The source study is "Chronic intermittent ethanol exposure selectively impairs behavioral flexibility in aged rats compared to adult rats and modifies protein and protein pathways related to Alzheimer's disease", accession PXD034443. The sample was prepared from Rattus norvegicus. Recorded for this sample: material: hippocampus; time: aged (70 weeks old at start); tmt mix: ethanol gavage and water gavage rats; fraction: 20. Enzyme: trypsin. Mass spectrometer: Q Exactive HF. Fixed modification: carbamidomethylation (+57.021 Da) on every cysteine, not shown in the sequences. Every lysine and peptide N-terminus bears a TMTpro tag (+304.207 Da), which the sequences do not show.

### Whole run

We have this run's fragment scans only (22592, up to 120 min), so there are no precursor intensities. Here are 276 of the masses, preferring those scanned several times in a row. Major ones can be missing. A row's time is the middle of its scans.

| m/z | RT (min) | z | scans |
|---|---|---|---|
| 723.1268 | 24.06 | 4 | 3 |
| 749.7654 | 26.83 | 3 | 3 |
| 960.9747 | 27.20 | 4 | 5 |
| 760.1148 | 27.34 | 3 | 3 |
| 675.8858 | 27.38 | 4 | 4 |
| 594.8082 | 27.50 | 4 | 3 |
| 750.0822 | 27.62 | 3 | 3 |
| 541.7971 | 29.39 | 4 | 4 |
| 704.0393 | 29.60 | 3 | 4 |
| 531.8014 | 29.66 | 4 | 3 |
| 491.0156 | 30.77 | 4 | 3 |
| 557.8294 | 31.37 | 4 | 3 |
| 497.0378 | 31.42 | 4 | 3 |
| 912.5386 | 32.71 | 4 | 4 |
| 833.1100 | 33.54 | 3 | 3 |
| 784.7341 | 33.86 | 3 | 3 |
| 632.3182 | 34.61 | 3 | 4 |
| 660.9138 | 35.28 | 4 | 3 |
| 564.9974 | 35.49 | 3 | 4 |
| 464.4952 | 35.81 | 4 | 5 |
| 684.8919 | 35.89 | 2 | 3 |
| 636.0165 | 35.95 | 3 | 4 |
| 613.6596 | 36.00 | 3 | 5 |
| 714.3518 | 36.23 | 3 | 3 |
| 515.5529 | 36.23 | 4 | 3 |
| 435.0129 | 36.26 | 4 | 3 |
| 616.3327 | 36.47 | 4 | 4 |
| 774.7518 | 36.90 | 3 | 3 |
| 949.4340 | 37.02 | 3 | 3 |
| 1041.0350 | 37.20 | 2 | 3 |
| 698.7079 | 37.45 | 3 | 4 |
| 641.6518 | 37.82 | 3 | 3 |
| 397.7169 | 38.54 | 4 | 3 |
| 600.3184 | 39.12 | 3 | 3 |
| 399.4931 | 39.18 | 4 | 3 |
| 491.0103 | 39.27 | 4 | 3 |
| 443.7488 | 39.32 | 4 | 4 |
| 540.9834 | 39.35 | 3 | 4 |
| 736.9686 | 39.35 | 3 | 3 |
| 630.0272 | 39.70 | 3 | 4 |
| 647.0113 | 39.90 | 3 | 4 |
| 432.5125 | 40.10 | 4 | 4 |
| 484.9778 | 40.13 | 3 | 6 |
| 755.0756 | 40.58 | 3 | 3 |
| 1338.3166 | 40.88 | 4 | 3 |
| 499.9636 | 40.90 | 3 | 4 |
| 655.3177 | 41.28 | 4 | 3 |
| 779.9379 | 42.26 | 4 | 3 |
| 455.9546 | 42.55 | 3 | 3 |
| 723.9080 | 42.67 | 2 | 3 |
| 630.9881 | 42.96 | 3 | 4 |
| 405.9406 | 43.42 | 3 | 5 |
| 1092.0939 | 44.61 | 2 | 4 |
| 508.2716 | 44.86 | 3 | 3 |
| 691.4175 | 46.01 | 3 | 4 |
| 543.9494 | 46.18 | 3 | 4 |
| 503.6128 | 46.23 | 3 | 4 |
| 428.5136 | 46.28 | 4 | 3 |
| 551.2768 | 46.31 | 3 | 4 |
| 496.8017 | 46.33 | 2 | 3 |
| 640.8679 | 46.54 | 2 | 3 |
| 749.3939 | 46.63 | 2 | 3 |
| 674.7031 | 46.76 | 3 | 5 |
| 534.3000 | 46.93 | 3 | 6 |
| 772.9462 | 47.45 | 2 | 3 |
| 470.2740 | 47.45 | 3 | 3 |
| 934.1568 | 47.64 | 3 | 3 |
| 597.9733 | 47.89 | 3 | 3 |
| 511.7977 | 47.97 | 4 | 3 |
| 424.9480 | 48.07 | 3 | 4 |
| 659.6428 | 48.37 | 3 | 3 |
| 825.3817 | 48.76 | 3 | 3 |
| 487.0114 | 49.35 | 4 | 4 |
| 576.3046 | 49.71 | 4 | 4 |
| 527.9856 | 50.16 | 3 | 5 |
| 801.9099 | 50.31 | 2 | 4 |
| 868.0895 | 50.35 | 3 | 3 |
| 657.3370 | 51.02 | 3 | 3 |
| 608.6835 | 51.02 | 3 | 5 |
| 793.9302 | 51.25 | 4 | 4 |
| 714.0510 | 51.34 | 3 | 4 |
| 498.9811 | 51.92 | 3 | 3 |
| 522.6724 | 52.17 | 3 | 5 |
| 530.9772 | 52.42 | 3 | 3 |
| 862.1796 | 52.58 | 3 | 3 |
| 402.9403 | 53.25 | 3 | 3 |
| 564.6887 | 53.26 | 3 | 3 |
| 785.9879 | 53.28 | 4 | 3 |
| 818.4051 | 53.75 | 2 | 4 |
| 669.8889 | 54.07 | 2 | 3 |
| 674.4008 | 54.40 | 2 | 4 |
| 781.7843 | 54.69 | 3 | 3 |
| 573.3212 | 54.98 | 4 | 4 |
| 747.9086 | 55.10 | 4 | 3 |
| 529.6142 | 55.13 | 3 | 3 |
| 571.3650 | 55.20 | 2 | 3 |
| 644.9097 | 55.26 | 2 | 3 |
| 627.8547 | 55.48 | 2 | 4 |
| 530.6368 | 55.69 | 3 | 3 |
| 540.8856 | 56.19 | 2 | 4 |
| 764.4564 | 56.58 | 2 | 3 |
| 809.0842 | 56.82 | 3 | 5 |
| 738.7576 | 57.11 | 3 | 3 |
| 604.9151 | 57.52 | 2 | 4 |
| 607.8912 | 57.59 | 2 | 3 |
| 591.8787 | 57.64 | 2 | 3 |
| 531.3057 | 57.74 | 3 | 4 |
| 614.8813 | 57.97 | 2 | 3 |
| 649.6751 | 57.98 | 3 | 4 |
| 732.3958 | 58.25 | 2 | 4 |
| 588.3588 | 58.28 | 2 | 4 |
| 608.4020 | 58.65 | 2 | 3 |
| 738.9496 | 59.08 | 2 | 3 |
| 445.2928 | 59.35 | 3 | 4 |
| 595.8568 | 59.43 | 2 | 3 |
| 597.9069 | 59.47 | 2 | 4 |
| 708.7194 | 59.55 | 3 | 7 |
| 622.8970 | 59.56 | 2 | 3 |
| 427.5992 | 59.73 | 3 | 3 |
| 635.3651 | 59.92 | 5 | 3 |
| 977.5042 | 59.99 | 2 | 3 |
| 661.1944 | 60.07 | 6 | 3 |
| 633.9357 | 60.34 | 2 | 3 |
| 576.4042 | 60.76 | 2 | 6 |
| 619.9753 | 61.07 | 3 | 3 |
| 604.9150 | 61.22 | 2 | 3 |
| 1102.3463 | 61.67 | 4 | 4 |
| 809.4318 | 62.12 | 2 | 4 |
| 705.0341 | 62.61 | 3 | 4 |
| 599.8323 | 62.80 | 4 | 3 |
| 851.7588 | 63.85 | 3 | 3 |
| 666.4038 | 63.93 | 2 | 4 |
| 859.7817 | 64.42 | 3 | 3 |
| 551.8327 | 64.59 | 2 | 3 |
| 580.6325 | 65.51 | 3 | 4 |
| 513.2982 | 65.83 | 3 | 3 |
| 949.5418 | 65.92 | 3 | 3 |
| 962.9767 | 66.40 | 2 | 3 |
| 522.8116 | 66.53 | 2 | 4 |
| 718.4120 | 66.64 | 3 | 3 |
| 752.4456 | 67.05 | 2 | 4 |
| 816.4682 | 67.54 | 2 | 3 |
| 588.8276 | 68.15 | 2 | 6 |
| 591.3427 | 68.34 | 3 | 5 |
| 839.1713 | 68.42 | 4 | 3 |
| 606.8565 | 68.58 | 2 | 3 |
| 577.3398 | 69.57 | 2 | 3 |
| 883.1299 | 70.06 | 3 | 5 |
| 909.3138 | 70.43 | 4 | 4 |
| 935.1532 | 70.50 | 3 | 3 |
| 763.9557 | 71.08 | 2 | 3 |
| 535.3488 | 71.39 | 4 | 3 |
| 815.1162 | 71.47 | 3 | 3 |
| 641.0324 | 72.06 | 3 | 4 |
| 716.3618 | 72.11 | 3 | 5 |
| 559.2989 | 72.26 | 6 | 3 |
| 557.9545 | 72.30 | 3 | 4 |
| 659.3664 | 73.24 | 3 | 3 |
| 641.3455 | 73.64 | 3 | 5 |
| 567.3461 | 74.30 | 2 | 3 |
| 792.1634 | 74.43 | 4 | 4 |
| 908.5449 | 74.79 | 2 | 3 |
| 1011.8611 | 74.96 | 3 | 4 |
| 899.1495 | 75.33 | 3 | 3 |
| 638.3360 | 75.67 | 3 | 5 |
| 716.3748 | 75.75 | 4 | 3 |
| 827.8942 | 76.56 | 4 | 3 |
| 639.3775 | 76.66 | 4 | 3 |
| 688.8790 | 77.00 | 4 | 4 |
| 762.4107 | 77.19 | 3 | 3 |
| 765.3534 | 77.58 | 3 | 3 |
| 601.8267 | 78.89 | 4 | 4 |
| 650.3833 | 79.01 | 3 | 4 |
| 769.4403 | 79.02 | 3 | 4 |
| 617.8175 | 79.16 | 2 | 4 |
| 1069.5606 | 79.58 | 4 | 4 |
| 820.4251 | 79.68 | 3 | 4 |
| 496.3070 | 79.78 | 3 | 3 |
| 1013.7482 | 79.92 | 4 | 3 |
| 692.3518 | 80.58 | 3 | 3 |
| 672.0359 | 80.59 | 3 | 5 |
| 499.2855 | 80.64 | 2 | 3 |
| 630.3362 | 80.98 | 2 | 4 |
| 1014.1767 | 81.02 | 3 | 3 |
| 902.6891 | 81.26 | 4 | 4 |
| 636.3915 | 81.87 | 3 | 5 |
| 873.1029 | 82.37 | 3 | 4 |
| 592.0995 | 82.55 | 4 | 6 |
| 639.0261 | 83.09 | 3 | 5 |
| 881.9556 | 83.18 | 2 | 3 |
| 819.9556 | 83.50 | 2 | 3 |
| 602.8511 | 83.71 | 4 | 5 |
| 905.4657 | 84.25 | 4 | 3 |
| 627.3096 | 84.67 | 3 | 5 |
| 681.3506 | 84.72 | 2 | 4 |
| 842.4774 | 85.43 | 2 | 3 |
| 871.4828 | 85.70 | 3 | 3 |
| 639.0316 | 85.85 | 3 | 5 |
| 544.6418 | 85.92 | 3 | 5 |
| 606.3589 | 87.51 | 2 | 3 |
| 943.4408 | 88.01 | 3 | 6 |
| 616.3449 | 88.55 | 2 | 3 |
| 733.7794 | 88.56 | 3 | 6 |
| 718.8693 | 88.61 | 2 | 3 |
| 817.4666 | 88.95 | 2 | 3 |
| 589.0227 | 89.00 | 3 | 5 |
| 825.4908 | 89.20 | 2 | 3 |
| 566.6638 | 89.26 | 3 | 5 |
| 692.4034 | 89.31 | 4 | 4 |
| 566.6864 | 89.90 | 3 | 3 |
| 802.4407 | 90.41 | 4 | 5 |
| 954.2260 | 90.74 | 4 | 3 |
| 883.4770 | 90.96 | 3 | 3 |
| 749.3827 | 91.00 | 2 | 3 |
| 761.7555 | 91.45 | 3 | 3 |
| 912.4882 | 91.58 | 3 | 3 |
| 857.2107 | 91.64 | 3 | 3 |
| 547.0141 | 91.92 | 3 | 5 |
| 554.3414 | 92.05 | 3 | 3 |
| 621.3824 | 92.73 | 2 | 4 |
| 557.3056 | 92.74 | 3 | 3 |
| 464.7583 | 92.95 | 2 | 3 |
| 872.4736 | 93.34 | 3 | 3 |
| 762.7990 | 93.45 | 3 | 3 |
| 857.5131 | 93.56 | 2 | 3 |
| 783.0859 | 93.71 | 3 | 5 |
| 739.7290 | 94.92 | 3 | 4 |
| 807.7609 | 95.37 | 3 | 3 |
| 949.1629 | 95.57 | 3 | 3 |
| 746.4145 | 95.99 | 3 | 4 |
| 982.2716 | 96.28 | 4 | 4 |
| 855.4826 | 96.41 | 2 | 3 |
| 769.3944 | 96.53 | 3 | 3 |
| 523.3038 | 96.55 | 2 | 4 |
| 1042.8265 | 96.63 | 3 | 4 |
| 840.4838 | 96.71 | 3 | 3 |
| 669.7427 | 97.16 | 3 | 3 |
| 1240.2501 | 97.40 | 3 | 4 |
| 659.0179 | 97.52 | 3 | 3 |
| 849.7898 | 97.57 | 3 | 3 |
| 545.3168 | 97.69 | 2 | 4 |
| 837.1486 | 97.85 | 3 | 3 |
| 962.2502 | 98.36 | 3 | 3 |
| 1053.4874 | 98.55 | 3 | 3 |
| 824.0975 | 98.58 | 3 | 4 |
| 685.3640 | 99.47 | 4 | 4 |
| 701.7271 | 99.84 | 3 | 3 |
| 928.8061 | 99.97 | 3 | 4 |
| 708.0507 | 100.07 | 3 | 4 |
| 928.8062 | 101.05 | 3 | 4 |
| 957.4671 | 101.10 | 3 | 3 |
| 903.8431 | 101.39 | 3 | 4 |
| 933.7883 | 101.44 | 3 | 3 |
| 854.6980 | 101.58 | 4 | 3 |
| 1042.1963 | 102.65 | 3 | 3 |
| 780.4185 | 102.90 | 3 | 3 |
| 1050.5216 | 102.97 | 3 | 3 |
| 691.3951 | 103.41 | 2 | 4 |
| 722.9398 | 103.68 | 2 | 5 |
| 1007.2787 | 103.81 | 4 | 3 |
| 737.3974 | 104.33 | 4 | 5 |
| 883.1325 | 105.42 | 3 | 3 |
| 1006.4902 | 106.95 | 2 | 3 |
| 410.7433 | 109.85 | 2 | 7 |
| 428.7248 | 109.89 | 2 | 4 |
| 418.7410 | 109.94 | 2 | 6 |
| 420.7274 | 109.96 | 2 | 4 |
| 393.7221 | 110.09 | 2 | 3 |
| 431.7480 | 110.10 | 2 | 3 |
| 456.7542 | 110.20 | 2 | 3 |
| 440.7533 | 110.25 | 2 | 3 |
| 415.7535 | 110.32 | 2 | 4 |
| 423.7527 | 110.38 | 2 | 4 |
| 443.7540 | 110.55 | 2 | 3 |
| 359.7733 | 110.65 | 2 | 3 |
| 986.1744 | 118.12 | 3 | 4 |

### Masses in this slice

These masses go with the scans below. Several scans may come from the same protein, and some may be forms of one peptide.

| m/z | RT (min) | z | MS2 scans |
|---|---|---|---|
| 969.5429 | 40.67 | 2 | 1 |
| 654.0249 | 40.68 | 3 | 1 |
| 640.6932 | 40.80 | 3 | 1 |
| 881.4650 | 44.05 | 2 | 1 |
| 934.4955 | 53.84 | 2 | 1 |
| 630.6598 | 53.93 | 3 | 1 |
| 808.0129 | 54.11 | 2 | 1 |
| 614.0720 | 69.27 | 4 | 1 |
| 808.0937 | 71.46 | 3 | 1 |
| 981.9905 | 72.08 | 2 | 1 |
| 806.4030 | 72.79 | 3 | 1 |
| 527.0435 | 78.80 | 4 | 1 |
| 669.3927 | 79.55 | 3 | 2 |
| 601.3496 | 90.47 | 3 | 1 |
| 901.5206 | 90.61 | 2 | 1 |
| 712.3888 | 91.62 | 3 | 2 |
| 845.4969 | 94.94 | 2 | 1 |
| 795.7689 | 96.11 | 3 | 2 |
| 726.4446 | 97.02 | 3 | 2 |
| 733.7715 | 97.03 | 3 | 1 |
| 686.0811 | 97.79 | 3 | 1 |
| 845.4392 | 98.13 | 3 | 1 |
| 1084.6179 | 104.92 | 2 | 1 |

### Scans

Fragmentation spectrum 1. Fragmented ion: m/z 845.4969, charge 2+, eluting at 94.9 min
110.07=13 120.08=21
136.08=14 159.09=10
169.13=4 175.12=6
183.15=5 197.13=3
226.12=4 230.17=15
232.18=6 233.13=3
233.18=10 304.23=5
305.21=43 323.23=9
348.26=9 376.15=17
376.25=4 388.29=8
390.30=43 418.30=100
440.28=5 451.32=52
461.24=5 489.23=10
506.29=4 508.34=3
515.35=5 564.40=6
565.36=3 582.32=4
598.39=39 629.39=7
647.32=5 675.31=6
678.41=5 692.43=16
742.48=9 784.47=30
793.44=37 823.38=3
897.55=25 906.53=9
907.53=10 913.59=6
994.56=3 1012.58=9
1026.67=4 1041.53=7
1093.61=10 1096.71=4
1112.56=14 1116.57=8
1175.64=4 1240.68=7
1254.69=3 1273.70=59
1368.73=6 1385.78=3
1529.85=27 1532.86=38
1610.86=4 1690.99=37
Sequence: LPYDLWFK
Probability correct: 0.99
Protein: TBC1 domain family member 7 (Tbc1d7, A0ABK0M1L8)
Marked peaks: 451.32 y1 +K | 598.39 y2 +F | 784.47 y3 +W | 897.55 y4 +L | 1012.58 y5 +D | 1175.64 y6 +Y | 418.30 b1 +L | 515.35 b2 +P | 678.41 b3 +Y | 793.44 b4 +D | 906.53 b5 +L | 994.56 y5-H2O | 1254.69 y7-H2O | 390.30 a1 | 376.15 int. PYD | 489.23 int. PYDL | 675.31 int. PYDLW | 120.08 imm F | 136.08 imm Y | 159.09 imm W | 305.21 cleaved tag | 907.53 b5 isotope

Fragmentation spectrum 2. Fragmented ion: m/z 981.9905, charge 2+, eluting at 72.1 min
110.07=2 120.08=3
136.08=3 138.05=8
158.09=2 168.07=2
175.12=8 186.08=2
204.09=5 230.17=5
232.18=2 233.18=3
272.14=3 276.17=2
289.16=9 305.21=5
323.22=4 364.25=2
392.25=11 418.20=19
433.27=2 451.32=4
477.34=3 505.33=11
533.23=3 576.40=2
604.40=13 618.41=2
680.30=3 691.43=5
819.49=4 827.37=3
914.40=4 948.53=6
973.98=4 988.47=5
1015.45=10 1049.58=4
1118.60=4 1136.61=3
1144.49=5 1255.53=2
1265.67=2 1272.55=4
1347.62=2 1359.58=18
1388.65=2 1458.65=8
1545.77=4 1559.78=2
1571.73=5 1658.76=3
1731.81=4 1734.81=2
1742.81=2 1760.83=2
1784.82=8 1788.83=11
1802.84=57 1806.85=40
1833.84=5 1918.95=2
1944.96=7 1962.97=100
Sequence: SLVSQETSFFDENR
Probability correct: 0.99
Protein: ABC-type oligopeptide transporter ABCB9 (Abcb9, Q9QYJ4)
Marked peaks: 175.12 y1 +R | 289.16 y2 +N | 418.20 y3 +E | 533.23 y4 +D | 680.30 y5 +F | 827.37 y6 +F | 914.40 y7 +S | 1015.45 y8 +T | 1144.49 y9 +E | 1272.55 y10 +Q | 1359.58 y11 +S | 1458.65 y12 +V | 1571.73 y13 +L | 392.25 b1 +S | 505.33 b2 +L | 604.40 b3 +V | 691.43 b4 +S | 819.49 b5 +Q | 948.53 b6 +E | 1049.58 b7 +T | 1136.61 b8 +S | 1545.77 b11 +FFD | 158.09 y1-NH3 | 272.14 y2-NH3 | 1255.53 y10-NH3 | 1118.60 b8-H2O | 1265.67 b9-H2O | 364.25 a1 | 477.34 a2 | 576.40 a3 | 1962.97 parent | 120.08 imm F | 305.21 cleaved tag

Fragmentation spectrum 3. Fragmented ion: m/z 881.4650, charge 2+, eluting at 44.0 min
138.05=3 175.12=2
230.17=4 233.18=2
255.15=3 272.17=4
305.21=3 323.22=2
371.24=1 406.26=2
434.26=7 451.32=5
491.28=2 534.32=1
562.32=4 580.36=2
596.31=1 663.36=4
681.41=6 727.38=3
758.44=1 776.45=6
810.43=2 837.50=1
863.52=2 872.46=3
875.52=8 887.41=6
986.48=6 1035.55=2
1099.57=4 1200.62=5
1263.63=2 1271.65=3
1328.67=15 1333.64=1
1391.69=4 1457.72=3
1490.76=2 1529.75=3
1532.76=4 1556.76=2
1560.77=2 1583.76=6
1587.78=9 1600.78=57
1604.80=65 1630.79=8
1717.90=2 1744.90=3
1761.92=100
Sequence: EGATLVCGGNQVPR
Probability correct: 0.99
Protein: Cytosolic 10-formyltetrahydrofolate dehydrogenase (Aldh1l1, P28037)
Marked peaks: 175.12 y1 +R | 272.17 y2 +P | 371.24 y3 +V | 727.38 y7 | 887.41 y8 +C | 986.48 y9 +V | 1099.57 y10 +L | 1200.62 y11 +T | 1271.65 y12 +A | 1328.67 y13 +G | 434.26 b1 +E | 491.28 b2 +G | 562.32 b3 +A | 663.36 b4 +T | 776.45 b5 +L | 875.52 b6 +V | 1035.55 b7 +C | 1263.63 b10 +GGN | 1391.69 b11 +Q | 1490.76 b12 +V | 255.15 y2-NH3 | 596.31 y5-NH3 | 758.44 b5-H2O | 406.26 a1 | 534.32 a3 | 872.46 parent-H2O²⁺ | 1761.92 parent | 305.21 cleaved tag

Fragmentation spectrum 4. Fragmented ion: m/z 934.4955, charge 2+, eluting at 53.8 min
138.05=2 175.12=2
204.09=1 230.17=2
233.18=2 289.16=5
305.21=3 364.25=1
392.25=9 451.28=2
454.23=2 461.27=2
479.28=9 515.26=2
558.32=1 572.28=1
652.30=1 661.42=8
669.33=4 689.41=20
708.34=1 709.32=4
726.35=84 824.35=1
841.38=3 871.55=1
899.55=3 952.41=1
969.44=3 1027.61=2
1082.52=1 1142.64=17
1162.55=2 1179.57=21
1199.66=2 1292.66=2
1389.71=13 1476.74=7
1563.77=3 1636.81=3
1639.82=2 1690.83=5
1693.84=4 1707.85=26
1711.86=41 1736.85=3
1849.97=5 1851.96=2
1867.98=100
Sequence: SSPLPLQDGPGPEGGR
Probability correct: 0.99
Protein: Coronin-7 (Coro7, O35828)
Marked peaks: 175.12 y1 +R | 289.16 y3 +GG | 515.26 y5 +PE | 572.28 y6 +G | 669.33 y7 +P | 726.35 y8 +G | 841.38 y9 +D | 969.44 y10 +Q | 1082.52 y11 +L | 1179.57 y12 +P | 1292.66 y13 +L | 1389.71 y14 +P | 1476.74 y15 +S | 392.25 b1 +S | 479.28 b2 +S | 689.41 b4 +PL | 899.55 b6 +PL | 1027.61 b7 +Q | 1142.64 b8 +D | 1199.66 b9 +G | 652.30 y7-NH3 | 708.34 y8-H2O | 709.32 y8-NH3 | 824.35 y9-NH3 | 952.41 y10-NH3 | 1162.55 y12-NH3 | 461.27 b2-H2O | 558.32 b3-H2O | 364.25 a1 | 451.28 a2 | 661.42 a4 | 871.55 a6 | 1867.98 parent | 454.23 int. PLQD | 305.21 cleaved tag

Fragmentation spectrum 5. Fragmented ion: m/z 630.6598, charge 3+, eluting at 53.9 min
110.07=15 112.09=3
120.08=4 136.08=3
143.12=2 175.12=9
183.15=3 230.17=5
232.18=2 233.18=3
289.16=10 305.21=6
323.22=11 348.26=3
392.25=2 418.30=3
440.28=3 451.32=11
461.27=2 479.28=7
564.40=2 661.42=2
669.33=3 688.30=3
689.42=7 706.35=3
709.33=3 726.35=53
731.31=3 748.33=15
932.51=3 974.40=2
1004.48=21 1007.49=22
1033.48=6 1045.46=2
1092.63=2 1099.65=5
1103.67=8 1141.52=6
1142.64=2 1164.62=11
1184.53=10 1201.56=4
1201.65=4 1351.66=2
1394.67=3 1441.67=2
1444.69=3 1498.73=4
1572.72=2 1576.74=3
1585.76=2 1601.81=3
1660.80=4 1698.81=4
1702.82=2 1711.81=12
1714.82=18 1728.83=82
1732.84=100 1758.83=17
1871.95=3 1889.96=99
Sequence: SSPLPLQDGPGPEGGR, carrying a sodium ion in place of a proton (+21.982 Da) at an undetermined site
Probability correct: 0.40
Protein: Coronin-7 (Coro7, O35828), if the peptide is right
Marked peaks: 175.12 y1 +R | 289.16 y3 +GG | 669.33 y7 | 726.35 y8 +G | 1201.56 y12 | 706.35 y14²⁺ +PL | 1498.73 y15 +S | 392.25 b1 +S | 479.28 b2 +S | 689.42 b4 +PL | 1164.62 b8 | 1601.81 b13 | 709.33 y8-NH3 | 974.40 y10-NH3 | 1184.53 y12-NH3 | 1394.67 y14-NH3 | 461.27 b2-H2O | 661.42 a4 | 1889.96 parent | 112.09 imm R-NH3 | 305.21 cleaved tag

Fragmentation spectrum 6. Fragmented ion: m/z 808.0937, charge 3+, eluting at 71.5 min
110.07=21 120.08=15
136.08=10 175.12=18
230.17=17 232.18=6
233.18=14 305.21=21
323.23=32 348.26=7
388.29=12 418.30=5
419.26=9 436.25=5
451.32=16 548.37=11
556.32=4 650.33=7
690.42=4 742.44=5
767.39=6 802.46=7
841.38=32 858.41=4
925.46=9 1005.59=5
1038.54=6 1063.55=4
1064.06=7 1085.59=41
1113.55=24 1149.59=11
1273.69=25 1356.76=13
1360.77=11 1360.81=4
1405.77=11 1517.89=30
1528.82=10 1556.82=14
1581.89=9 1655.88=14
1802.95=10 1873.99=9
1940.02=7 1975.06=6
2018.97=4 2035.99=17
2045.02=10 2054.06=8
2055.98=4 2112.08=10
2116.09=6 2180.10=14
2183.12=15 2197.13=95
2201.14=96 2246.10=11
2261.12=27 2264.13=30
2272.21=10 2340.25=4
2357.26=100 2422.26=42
Sequence: NFCVVHRRQMGLSNPFR
Probability correct: 0.55
Protein: Pleckstrin homology domain-containing family M member 1 (Plekhm1, Q5PQS0), if the peptide is right
Marked peaks: 175.12 y1 +R | 419.26 b1 +N | 1802.95 b12 | 2422.26 parent | 110.07 imm H | 120.08 imm F | 305.21 cleaved tag

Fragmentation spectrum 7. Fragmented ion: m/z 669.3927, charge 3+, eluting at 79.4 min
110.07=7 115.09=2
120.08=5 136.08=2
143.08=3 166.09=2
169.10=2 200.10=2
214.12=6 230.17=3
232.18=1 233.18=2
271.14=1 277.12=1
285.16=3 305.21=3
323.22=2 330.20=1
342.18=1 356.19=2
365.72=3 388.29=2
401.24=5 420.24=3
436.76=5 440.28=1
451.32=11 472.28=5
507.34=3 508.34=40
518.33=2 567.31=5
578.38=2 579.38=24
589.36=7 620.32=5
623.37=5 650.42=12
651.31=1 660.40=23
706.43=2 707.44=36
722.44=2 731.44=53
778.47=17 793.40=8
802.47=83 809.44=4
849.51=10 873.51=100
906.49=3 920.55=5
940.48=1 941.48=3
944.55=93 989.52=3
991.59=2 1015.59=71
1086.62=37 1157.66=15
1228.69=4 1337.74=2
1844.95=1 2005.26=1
Sequence: AAAAAAAAAAAAAAGAAGK
Probability correct: 0.99
Protein: Solute carrier family 12 member 2 (Slc12a2, E9PTX9)
Marked peaks: 451.32 y1 +K | 508.34 y2 +G | 579.38 y3 +A | 650.42 y4 +A | 707.44 y5 +G | 778.47 y6 +A | 849.51 y7 +A | 920.55 y8 +A | 991.59 y9 +A | 518.33 b3 +AAA | 589.36 b4 +A | 660.40 b5 +A | 731.44 b6 +A | 802.47 b7 +A | 873.51 b8 +A | 944.55 b9 +A | 1015.59 b10 +A | 1086.62 b11 +A | 1157.66 b12 +A | 1228.69 b13 +A | 115.09 int. AA-CO | 143.08 int. AA | 200.10 int. AAG | 214.12 int. AAA | 271.14 int. AAAG | 285.16 int. AAAA | 305.21 cleaved tag

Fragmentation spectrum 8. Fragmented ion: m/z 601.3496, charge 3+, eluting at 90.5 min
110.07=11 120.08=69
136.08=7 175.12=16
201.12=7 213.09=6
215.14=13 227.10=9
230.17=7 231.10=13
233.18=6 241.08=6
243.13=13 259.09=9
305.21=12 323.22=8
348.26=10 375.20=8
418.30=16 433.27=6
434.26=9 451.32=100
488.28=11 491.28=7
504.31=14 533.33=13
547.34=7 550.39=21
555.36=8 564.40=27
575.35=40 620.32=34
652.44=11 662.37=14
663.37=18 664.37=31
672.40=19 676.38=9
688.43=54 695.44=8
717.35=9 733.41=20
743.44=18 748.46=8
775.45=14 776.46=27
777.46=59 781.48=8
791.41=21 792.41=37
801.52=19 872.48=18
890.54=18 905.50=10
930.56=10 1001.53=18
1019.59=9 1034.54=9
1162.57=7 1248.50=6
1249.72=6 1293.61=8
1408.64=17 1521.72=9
Sequence: QAALLEEAALLAER
Probability correct: 0.99
Protein: Spectrin, beta, non-erythrocytic 4 (Sptbn4, A0A0G2K677)
Marked peaks: 175.12 y1 +R | 375.20 y3 +AE | 488.28 y4 +L | 672.40 y6 +AL | 743.44 y7 +A | 872.48 y8 +E | 1001.53 y9 +E | 433.27 b1 +Q | 504.31 b2 +A | 575.35 b3 +A | 688.43 b4 +L | 801.52 b5 +L | 930.56 b6 +E | 676.38 y13-H2O²⁺ | 305.21 cleaved tag

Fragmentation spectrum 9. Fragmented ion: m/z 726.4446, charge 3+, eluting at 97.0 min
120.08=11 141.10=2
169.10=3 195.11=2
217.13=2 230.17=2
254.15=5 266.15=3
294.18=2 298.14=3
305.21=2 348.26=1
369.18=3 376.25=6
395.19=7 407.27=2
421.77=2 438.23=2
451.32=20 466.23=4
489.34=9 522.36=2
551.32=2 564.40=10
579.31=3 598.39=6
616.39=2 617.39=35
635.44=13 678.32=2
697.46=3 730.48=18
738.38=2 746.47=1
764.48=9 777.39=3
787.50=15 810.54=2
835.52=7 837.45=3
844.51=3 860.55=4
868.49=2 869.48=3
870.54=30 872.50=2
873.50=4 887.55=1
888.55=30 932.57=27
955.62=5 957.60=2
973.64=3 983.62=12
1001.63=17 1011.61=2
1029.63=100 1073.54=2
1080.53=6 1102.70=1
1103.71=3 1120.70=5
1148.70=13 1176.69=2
Sequence: ALQLGTLFPPAEALK
Probability correct: 0.99
Protein: Enoyl-CoA delta isomerase 1, mitochondrial (Eci1, P23965)
Marked peaks: 451.32 y1 +K | 564.40 y2 +L | 635.44 y3 +A | 764.48 y4 +E | 835.52 y5 +A | 932.57 y6 +P | 1029.63 y7 +P | 1176.69 y8 +F | 376.25 b1 +A | 489.34 b2 +L | 617.39 b3 +Q | 730.48 b4 +L | 787.50 b5 +G | 888.55 b6 +T | 1001.63 b7 +L | 1148.70 b8 +F | 746.47 y4-H2O | 1011.61 y7-H2O | 870.54 b6-H2O | 983.62 b7-H2O | 348.26 a1 | 860.55 a6 | 973.64 a7 | 1120.70 a8 | 141.10 int. PA-CO | 169.10 int. PA | 195.11 int. PP | 266.15 int. PPA | 298.14 int. PAE | 369.18 int. PAEA | 395.19 int. PPAE | 466.23 int. PPAEA | 579.31 int. PPAEAL | 120.08 imm F | 305.21 cleaved tag

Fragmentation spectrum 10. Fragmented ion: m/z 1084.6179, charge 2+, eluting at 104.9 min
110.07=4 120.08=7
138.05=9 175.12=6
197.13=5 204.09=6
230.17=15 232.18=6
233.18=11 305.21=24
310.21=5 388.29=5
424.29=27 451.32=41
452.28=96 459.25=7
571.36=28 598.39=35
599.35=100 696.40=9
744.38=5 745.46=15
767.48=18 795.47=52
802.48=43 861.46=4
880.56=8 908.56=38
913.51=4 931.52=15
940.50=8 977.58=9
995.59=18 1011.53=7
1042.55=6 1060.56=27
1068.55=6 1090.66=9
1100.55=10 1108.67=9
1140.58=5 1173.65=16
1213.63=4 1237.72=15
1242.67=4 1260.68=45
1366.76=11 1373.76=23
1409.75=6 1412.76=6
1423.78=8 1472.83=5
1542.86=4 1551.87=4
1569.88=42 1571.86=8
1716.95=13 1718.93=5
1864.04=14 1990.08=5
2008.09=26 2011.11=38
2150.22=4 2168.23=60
Sequence: FFPVISLEEGFFK
Probability correct: 0.99
Protein: G protein-activated inward rectifier potassium channel 1 (Kcnj3, P63251)
Marked peaks: 451.32 y1 +K | 598.39 y2 +F | 745.46 y3 +F | 802.48 y4 +G | 931.52 y5 +E | 1060.56 y6 +E | 1173.65 y7 +L | 1260.68 y8 +S | 1373.76 y9 +I | 1472.83 y10 +V | 1569.88 y11 +P | 1716.95 y12 +F | 452.28 b1 +F | 599.35 b2 +F | 696.40 b3 +P | 795.47 b4 +V | 908.56 b5 +I | 995.59 b6 +S | 1108.67 b7 +L | 1237.72 b8 +E | 1366.76 b9 +E | 1423.78 b10 +G | 913.51 y5-H2O | 1042.55 y6-H2O | 1242.67 y8-H2O | 1551.87 y11-H2O | 977.58 b6-H2O | 1090.66 b7-H2O | 424.29 a1 | 571.36 a2 | 767.48 a4 | 880.56 a5 | 2168.23 parent | 197.13 int. PV | 310.21 int. PVI | 120.08 imm F | 305.21 cleaved tag

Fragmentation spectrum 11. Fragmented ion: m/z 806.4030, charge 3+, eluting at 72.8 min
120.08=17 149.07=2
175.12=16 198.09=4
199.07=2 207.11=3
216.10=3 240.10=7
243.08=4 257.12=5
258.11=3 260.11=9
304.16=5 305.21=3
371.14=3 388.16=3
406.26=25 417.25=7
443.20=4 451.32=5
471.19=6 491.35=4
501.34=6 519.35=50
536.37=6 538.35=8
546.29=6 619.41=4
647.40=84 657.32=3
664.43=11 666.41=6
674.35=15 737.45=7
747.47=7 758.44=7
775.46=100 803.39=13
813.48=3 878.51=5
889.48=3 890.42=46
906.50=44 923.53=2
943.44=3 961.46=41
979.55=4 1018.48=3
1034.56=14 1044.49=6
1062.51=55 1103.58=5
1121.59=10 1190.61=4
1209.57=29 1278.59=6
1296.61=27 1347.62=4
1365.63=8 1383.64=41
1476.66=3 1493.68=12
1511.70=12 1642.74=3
Sequence: TIQQMQSSFTASEQELER
Probability correct: 0.99
Protein: Kinectin 1 (Ktn1, A0A8I6A4W2)
Marked peaks: 175.12 y1 +R | 304.16 y2 +E | 417.25 y3 +L | 546.29 y4 +E | 674.35 y5 +Q | 803.39 y6 +E | 890.42 y7 +S | 961.46 y8 +A | 1062.51 y9 +T | 1209.57 y10 +F | 1296.61 y11 +S | 1383.64 y12 +S | 1511.70 y13 +Q | 1642.74 y14 +M | 406.26 b1 +T | 519.35 b2 +I | 647.40 b3 +Q | 775.46 b4 +Q | 906.50 b5 +M | 1034.56 b6 +Q | 1121.59 b7 +S | 657.32 y5-NH3 | 943.44 y8-H2O | 1044.49 y9-H2O | 1278.59 y11-H2O | 1365.63 y12-H2O | 1493.68 y13-H2O | 501.34 b2-H2O | 758.44 b4-NH3 | 889.48 b5-NH3 | 1103.58 b7-H2O | 1190.61 b8-H2O | 491.35 a2 | 619.41 a3 | 747.47 a4 | 878.51 a5 | 198.09 int. QS-H2O | 216.10 int. QS | 240.10 int. EQ-H2O | 257.12 int. QQ | 258.11 int. EQ | 260.11 int. QM | 388.16 int. QQM | 120.08 imm F | 305.21 cleaved tag

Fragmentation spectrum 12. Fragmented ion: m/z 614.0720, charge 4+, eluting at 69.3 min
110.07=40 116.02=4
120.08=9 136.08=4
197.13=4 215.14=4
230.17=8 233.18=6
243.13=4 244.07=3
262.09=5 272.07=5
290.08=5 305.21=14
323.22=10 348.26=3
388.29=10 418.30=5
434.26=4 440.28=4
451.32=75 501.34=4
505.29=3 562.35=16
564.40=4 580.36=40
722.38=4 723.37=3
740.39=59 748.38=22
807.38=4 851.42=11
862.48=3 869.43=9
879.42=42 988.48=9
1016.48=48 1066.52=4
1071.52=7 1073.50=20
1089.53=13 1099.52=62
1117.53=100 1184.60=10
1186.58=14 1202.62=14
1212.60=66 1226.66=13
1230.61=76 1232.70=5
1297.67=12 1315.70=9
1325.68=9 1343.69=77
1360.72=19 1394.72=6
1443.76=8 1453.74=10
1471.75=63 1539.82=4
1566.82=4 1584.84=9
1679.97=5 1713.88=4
Sequence: EANEMHTLLQLECEK
Probability correct: 0.99
Protein: Kinectin 1 (Ktn1, A0A8I6A4W2)
Marked peaks: 451.32 y1 +K | 580.36 y2 +E | 740.39 y3 +C | 869.43 y4 +E | 434.26 b1 +E | 505.29 b2 +A | 748.38 b4 +NE | 879.42 b5 +M | 1016.48 b6 +H | 1117.53 b7 +T | 1230.61 b8 +L | 1343.69 b9 +L | 1471.75 b10 +Q | 1584.84 b11 +L | 1713.88 b12 +E | 562.35 y2-H2O | 722.38 y3-H2O | 723.37 y3-NH3 | 851.42 y4-H2O | 1099.52 b7-H2O | 1212.60 b8-H2O | 1325.68 b9-H2O | 1453.74 b10-H2O | 1566.82 b11-H2O | 988.48 a6 | 1089.53 a7 | 1202.62 a8 | 1315.70 a9 | 1443.76 a10 | 197.13 int. TL-H2O | 215.14 int. TL | 243.13 int. LE | 262.09 int. EC-CO | 272.07 int. EC-H2O | 290.08 int. EC | 110.07 imm H | 305.21 cleaved tag

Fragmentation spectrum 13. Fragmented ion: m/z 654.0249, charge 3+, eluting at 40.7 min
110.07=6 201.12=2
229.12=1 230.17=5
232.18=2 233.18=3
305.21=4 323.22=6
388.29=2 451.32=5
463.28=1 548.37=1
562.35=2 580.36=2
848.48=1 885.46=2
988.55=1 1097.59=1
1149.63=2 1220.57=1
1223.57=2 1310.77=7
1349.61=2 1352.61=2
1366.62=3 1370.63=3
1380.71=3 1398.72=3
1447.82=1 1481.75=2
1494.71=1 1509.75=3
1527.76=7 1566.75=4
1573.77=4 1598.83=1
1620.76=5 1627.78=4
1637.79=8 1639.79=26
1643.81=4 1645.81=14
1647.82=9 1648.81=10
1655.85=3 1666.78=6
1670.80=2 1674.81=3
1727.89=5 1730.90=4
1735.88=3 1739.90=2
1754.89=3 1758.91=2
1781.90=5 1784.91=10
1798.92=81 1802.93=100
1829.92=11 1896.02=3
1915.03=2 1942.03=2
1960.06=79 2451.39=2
Sequence: GTVTGQVQGPEEK and a sodium ion in place of a proton (+21.982 Da), position not fixed by the fragments
Probability correct: 0.40
Protein: Acylphosphatase-2 (Acyp2, P35745), if the peptide is right
Marked peaks: 451.32 y1 +K | 580.36 y2 +E | 885.46 y5 +GPE[Cation:Na] | 1398.72 y10 | 1598.83 y12 +TV | 463.28 b2 +GT | 562.35 b3 +V | 848.48 b6 +TGQ | 1380.71 b11 | 1509.75 b12 +E | 1481.75 a12 | 1960.06 parent | 305.21 cleaved tag

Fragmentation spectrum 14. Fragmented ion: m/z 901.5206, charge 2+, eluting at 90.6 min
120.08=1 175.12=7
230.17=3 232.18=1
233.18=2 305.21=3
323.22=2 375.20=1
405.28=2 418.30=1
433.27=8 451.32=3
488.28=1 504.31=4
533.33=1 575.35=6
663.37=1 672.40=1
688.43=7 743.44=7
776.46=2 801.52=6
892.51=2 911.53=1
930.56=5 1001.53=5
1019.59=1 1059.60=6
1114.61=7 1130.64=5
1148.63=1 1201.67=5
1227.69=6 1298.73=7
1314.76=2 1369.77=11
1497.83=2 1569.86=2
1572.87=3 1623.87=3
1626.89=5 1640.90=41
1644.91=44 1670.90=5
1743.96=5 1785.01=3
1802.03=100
Same neutral mass as scan 8, at another charge and at about the same time. Recurring here: scan 8's b5, b6, y1, y3, y4, y6, y7 and y9.
Sequence: QAALLEEAALLAER
Probability correct: 0.99
Protein: Spectrin, beta, non-erythrocytic 4 (Sptbn4, A0A0G2K677)
Marked peaks: 175.12 y1 +R | 375.20 y3 +AE | 488.28 y4 +L | 672.40 y6 +AL | 743.44 y7 +A | 1001.53 y9 +EE | 1114.61 y10 +L | 1227.69 y11 +L | 1298.73 y12 +A | 1369.77 y13 +A | 433.27 b1 +Q | 504.31 b2 +A | 575.35 b3 +A | 688.43 b4 +L | 801.52 b5 +L | 930.56 b6 +E | 1059.60 b7 +E | 1130.64 b8 +A | 1201.67 b9 +A | 1314.76 b10 +L | 405.28 a1 | 892.51 parent-H2O²⁺ | 1802.03 parent | 305.21 cleaved tag

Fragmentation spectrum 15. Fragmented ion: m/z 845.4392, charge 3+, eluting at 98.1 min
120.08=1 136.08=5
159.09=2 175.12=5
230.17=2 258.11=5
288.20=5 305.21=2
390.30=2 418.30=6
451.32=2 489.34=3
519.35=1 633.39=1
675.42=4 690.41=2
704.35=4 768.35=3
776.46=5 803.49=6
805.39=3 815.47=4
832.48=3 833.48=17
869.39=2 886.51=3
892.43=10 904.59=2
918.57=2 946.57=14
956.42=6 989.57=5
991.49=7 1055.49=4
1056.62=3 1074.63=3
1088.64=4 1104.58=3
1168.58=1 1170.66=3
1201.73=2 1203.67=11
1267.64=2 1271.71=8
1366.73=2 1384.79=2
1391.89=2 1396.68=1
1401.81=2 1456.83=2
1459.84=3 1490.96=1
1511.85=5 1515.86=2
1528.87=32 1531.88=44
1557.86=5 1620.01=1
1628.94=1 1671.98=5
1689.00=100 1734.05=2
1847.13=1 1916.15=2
Sequence: LAWTGIQEYLVSTGFNQM[Oxidation]R
Probability correct: 0.99
Protein: Coronin-7 (Coro7, O35828)
Marked peaks: 175.12 y1 +R | 768.35 y6 | 869.39 y7 +T | 956.42 y8 +S | 1055.49 y9 +V | 1168.58 y10 +L | 418.30 b1 +L | 489.34 b2 +A | 675.42 b3 +W | 776.46 b4 +T | 833.48 b5 +G | 946.57 b6 +I | 1074.63 b7 +Q | 1203.67 b8 +E | 1366.73 b9 +Y | 704.35 y6-CH4SO | 805.39 y7-CH4SO | 892.43 y8-CH4SO | 991.49 y9-CH4SO | 1104.58 y10-CH4SO | 1267.64 y11-CH4SO | 1396.68 y12-CH4SO | 815.47 b5-H2O | 1056.62 b7-H2O | 390.30 a1 | 918.57 a6 | 120.08 imm F | 136.08 imm Y | 159.09 imm W | 305.21 cleaved tag

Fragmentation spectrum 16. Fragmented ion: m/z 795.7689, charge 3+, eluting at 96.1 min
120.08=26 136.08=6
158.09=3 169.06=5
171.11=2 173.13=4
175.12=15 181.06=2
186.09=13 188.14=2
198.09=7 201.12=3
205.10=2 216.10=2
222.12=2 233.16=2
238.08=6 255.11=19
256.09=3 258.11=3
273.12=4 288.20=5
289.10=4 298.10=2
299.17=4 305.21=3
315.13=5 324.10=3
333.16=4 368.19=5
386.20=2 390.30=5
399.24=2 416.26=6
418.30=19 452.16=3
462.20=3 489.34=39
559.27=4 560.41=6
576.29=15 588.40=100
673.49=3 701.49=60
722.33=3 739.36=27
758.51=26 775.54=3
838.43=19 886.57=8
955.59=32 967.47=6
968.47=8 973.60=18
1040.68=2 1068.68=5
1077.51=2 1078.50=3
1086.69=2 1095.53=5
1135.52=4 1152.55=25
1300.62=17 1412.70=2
Sequence: IAVIGQSLFGQEVYCQLR
Probability correct: 0.99
Protein: Cytosolic 10-formyltetrahydrofolate dehydrogenase (Aldh1l1, P28037)
Marked peaks: 175.12 y1 +R | 288.20 y2 +L | 416.26 y3 +Q | 576.29 y4 +C | 739.36 y5 +Y | 838.43 y6 +V | 967.47 y7 +E | 1095.53 y8 +Q | 1152.55 y9 +G | 1412.70 y11 +LF | 418.30 b1 +I | 489.34 b2 +A | 588.40 b3 +V | 701.49 b4 +I | 758.51 b5 +G | 886.57 b6 +Q | 973.60 b7 +S | 1086.69 b8 +L | 158.09 y1-NH3 | 399.24 y3-NH3 | 559.27 y4-NH3 | 722.33 y5-NH3 | 1077.51 y8-H2O | 1078.50 y8-NH3 | 1135.52 y9-NH3 | 955.59 b7-H2O | 1068.68 b8-H2O | 390.30 a1 | 560.41 a3 | 673.49 a4 | 171.11 int. AV | 173.13 int. SL-CO | 186.09 int. GQ | 198.09 int. QS-H2O | 201.12 int. SL | 205.10 int. FG | 216.10 int. QS | 255.11 int. GQS-H2O | 258.11 int. QE | 273.12 int. GQS | 289.10 int. CQ | 299.17 int. IGQ | 315.13 int. GQE | 324.10 int. YC | 333.16 int. FGQ | 386.20 int. IGQS | 452.16 int. YCQ | 462.20 int. FGQE | 120.08 imm F | 136.08 imm Y | 305.21 cleaved tag

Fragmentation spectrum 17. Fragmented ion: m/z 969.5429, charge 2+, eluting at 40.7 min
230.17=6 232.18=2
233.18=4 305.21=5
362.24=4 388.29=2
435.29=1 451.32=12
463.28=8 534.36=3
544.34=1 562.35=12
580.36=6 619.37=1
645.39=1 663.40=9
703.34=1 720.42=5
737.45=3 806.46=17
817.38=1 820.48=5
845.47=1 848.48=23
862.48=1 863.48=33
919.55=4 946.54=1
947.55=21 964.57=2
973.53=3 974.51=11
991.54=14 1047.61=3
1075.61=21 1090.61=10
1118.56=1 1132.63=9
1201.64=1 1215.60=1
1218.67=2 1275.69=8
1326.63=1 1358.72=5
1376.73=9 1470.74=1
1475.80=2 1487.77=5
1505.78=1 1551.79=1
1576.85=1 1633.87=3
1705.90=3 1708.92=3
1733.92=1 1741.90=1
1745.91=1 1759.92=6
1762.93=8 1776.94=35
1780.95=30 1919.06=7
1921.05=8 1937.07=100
Sequence: GTVTGQVQGPEEK
Probability correct: 0.99
Protein: Acylphosphatase-2 (Acyp2, P35745)
Marked peaks: 451.32 y1 +K | 580.36 y2 +E | 806.46 y4 +PE | 863.48 y5 +G | 991.54 y6 +Q | 1090.61 y7 +V | 1218.67 y8 +Q | 1275.69 y9 +G | 1376.73 y10 +T | 1475.80 y11 +V | 1576.85 y12 +T | 362.24 b1 +G | 463.28 b2 +T | 562.35 b3 +V | 663.40 b4 +T | 720.42 b5 +G | 848.48 b6 +Q | 947.55 b7 +V | 1075.61 b8 +Q | 1132.63 b9 +G | 1358.72 b11 +PE | 1487.77 b12 +E | 845.47 y5-H2O | 973.53 y6-H2O | 974.51 y6-NH3 | 1201.64 y8-NH3 | 544.34 b3-H2O | 645.39 b4-H2O | 1470.74 b12-NH3 | 435.29 a2 | 534.36 a3 | 820.48 a6 | 919.55 a7 | 1047.61 a8 | 305.21 cleaved tag

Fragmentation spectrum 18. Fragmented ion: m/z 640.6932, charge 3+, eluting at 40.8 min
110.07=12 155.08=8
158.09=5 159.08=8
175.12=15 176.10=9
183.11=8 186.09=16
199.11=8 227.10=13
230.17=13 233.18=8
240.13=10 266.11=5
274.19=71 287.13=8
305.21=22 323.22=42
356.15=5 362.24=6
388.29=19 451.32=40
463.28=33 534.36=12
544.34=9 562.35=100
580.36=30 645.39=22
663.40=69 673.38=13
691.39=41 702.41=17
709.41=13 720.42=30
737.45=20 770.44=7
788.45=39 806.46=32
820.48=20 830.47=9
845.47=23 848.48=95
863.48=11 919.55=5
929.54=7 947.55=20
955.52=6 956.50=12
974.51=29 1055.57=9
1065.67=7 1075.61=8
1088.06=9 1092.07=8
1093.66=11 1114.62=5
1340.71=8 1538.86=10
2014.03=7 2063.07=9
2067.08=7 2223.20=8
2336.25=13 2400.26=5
Sequence: no peptide assigned

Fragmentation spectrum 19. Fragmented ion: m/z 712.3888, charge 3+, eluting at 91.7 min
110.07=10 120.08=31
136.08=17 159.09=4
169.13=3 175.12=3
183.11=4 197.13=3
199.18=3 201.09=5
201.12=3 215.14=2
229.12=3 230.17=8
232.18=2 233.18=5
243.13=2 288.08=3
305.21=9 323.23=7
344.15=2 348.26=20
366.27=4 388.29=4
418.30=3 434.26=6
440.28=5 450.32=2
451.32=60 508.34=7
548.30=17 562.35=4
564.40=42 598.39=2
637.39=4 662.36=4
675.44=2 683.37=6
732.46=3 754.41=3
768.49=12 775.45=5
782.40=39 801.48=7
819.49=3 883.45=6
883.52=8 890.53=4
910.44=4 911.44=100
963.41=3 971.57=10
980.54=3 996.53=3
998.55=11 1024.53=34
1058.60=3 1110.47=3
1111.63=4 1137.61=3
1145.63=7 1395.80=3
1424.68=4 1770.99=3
Sequence: ENYAELLDDGFLK
Probability correct: 0.99
Protein: Collagen alpha-1(VI) chain (Col6a1, D3ZUL3)
Marked peaks: 451.32 y1 +K | 564.40 y2 +L | 768.49 y4 +GF | 883.52 y5 +D | 998.55 y6 +D | 1111.63 y7 +L | 434.26 b1 +E | 548.30 b2 +N | 782.40 b4 +YA | 911.44 b5 +E | 1024.53 b6 +L | 1137.61 b7 +L | 1424.68 b10 +DDG | 980.54 y6-H2O | 683.37 a3 | 754.41 a4 | 883.45 a5 | 996.53 a6 | 201.09 int. AE | 201.12 int. LD-CO | 215.14 int. EL-CO | 229.12 int. LD | 243.13 int. EL | 288.08 int. DDG | 344.15 int. LDD | 120.08 imm F | 136.08 imm Y | 305.21 cleaved tag

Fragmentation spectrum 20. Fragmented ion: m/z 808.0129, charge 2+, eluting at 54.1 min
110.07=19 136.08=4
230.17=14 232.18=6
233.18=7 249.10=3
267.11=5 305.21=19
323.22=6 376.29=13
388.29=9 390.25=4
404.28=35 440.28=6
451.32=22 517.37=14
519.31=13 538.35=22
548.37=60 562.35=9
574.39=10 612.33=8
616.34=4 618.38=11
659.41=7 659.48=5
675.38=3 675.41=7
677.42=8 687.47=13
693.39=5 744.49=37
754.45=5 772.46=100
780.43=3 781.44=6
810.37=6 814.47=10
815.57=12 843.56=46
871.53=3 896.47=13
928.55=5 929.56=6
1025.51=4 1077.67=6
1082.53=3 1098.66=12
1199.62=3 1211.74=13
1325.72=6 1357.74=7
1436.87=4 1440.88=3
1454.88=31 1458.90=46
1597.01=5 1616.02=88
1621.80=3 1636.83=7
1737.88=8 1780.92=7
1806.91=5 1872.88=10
Sequence: VIGLGVPHSK
Probability correct: 0.99
Protein: Mitochondrial outer membrane protein SLC25A46 (Slc25a46, Q5EB62)
Marked peaks: 451.32 y1 +K | 538.35 y2 +S | 675.41 y3 +H | 772.46 y4 +P | 871.53 y5 +V | 928.55 y6 +G | 1098.66 y8 +GL | 1211.74 y9 +I | 404.28 b1 +V | 517.37 b2 +I | 574.39 b3 +G | 687.47 b4 +L | 744.49 b5 +G | 843.56 b6 +V | 1077.67 b8 +PH | 754.45 y4-H2O | 376.29 a1 | 659.48 a4 | 815.57 a6 | 110.07 imm H | 305.21 cleaved tag | 929.56 y6 isotope

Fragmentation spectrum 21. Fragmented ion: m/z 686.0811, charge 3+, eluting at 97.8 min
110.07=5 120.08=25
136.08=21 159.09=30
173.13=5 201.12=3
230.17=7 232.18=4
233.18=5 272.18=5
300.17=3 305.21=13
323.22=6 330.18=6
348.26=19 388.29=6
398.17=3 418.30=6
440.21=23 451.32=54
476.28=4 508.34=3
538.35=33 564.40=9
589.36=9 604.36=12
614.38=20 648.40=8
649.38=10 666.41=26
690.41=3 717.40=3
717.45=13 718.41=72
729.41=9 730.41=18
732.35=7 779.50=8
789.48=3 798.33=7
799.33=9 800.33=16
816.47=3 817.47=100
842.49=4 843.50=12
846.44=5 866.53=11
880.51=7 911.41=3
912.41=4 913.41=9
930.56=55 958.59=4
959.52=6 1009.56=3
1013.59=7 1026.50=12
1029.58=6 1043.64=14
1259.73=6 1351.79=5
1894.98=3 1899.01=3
Sequence: GNLEVLLFSIQSK
Probability correct: 0.99
Protein: Spectrin, beta, non-erythrocytic 4 (Sptbn4, A0A0G2K677)
Marked peaks: 451.32 y1 +K | 538.35 y2 +S | 666.41 y3 +Q | 779.50 y4 +I | 866.53 y5 +S | 1013.59 y6 +F | 476.28 b2 +GN | 589.36 b3 +L | 718.41 b4 +E | 817.47 b5 +V | 930.56 b6 +L | 1043.64 b7 +L | 648.40 y3-H2O | 649.38 y3-NH3 | 1259.73 b9-H2O | 690.41 a4 | 789.48 a5 | 173.13 int. SI-CO | 201.12 int. SI | 120.08 imm F | 305.21 cleaved tag

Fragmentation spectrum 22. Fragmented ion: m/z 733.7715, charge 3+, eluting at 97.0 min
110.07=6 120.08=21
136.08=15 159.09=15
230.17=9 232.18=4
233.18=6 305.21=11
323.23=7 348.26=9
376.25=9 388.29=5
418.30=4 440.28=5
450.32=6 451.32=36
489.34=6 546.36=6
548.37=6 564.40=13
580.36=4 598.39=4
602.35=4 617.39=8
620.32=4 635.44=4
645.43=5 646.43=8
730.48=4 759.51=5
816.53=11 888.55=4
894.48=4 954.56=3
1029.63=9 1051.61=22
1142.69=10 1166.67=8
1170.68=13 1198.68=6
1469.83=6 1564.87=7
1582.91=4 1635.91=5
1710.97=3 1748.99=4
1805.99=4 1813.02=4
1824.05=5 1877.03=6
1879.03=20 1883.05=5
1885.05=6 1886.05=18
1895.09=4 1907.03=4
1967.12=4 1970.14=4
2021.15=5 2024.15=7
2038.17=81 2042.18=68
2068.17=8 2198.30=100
Relative to scan 9, this peptide measures about 21.98 Da heavier. Shared peaks include scan 9's b1, b2, b3, b4, b6, y1, y2 and y3. Shifted by that mass: scan 9's y6 to 954.56, y7 to 1051.61, y8 to 1198.68.
Sequence: ALQLGTLFPPAEALK with a sodium ion in place of a proton (+21.982 Da); the site is not settled
Probability correct: 0.90
Protein: Enoyl-CoA delta isomerase 1, mitochondrial (Eci1, P23965)
Marked peaks: 451.32 y1 +K | 564.40 y2 +L | 635.44 y3 +A | 954.56 y6 +PAE[Cation:Na] | 1051.61 y7 +P | 1198.68 y8 +F | 1469.83 y11 +GTL | 1582.91 y12 +L | 1710.97 y13 +Q | 1824.05 y14 +L | 376.25 b1 +A | 489.34 b2 +L | 617.39 b3 +Q | 730.48 b4 +L | 888.55 b6 +GT | 1564.87 b12 | 1635.91 b13 +A | 1748.99 b14 +L | 348.26 a1 | 120.08 imm F | 305.21 cleaved tag

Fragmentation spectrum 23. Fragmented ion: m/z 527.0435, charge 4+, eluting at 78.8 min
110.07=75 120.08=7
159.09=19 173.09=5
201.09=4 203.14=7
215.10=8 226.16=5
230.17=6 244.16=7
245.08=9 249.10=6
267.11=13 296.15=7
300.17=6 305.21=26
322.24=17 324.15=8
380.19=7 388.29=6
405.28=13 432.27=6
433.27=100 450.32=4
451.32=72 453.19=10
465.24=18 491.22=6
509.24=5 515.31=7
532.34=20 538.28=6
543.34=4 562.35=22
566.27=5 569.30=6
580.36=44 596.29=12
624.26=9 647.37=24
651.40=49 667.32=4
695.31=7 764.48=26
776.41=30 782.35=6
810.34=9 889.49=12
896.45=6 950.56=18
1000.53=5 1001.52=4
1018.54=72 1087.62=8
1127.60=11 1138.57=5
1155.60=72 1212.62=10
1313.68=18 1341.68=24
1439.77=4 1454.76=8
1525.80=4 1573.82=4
Sequence: QVDELEHWIAEK
Probability correct: 0.99
Protein: Spectrin, beta, non-erythrocytic 4 (Sptbn4, A0A0G2K677)
Marked peaks: 451.32 y1 +K | 226.16 y1²⁺ | 580.36 y2 +E | 651.40 y3 +A | 764.48 y4 +I | 950.56 y5 +W | 1087.62 y6 +H | 1573.82 y10 | 433.27 b1 +Q | 532.34 b2 +V | 647.37 b3 +D | 776.41 b4 +E | 889.49 b5 +L | 1018.54 b6 +E | 1155.60 b7 +H | 1341.68 b8 +W | 1454.76 b9 +I | 1525.80 b10 +A | 562.35 y2-H2O | 515.31 b2-NH3 | 1000.53 b6-H2O | 1001.52 b6-NH3 | 1138.57 b7-NH3 | 569.30 b7-H2O²⁺ | 405.28 a1 | 1127.60 a7 | 1313.68 a8 | 173.09 int. AE-CO | 201.09 int. AE | 215.10 int. VD | 245.08 int. DE | 249.10 int. EH-H2O | 267.11 int. EH | 296.15 int. HW-CO | 300.17 int. WI | 324.15 int. HW | 380.19 int. LEH | 453.19 int. EHW | 509.24 int. ELEH | 566.27 int. LEHW | 110.07 imm H | 159.09 imm W | 305.21 cleaved tag

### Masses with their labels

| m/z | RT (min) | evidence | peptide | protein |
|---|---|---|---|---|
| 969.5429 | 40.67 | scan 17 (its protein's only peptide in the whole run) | GTVTGQVQGPEEK | Acyp2 (rests on one peptide) |
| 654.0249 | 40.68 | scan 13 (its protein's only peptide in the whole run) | GTVTGQVQGPEEK + a sodium ion in place of a proton (+21.982 Da) (site open) (only a guess) | Acyp2, if the peptide is right (rests on one peptide) |
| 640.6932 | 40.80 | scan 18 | no label | - |
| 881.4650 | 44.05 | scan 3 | EGATLVCGGNQVPR | Aldh1l1 |
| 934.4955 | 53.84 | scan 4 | SSPLPLQDGPGPEGGR | Coro7 |
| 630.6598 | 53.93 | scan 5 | SSPLPLQDGPGPEGGR, carrying a sodium ion in place of a proton (+21.982 Da) at an undetermined site (only a guess) | Coro7, if the peptide is right |
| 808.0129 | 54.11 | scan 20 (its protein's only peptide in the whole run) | VIGLGVPHSK | Slc25a46 (rests on one peptide) |
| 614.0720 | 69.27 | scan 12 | EANEMHTLLQLECEK | Ktn1 |
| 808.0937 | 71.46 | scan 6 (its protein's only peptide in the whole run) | NFCVVHRRQMGLSNPFR (uncertain) | Plekhm1, if the peptide is right (rests on one peptide) |
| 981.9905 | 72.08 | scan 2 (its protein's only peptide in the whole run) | SLVSQETSFFDENR | Abcb9 (rests on one peptide) |
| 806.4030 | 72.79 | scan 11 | TIQQMQSSFTASEQELER | Ktn1 |
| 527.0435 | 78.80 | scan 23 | QVDELEHWIAEK | Sptbn4 |
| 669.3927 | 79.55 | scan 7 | AAAAAAAAAAAAAAGAAGK | Slc12a2 |
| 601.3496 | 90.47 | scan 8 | QAALLEEAALLAER | Sptbn4 |
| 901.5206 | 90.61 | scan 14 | QAALLEEAALLAER | Sptbn4 |
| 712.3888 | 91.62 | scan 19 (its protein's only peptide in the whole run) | ENYAELLDDGFLK | Col6a1 (rests on one peptide) |
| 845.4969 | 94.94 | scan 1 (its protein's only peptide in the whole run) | LPYDLWFK | Tbc1d7 (rests on one peptide) |
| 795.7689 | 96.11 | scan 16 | IAVIGQSLFGQEVYCQLR | Aldh1l1 |
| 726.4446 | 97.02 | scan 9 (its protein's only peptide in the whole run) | ALQLGTLFPPAEALK | Eci1 (rests on one peptide) |
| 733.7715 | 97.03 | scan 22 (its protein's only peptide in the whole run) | ALQLGTLFPPAEALK and a sodium ion in place of a proton (+21.982 Da), position not fixed by the fragments | Eci1 (rests on one peptide) |
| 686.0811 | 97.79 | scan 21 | GNLEVLLFSIQSK | Sptbn4 |
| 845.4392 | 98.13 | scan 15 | LAWTGIQEYLVSTGFNQM[Oxidation]R | Coro7 |
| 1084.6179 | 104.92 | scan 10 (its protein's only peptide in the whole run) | FFPVISLEEGFFK | Kcnj3 (rests on one peptide) |

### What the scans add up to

- Scans 3 and 16: 2 peptides of Cytosolic 10-formyltetrahydrofolate dehydrogenase (Aldh1l1, P28037). These scans cover residues 3-20 and 768-781 of its 902 residues.
- Scans 4 and 15: 2 peptides of Coronin-7 (Coro7, O35828). These scans cover residues 218-236 and 665-680 of its 922 residues. Scan 5 may belong here too.
- Scans 8, 14, 21 and 23: 3 peptides of Spectrin, beta, non-erythrocytic 4 (Sptbn4, A0A0G2K677). These scans cover residues 416-428, 1082-1095 and 1779-1790 of its 2609 residues.
- Scans 11 and 12: 2 peptides of Kinectin 1 (Ktn1, A0A8I6A4W2). These scans cover residues 1098-1112 and 1148-1165 of its 1325 residues.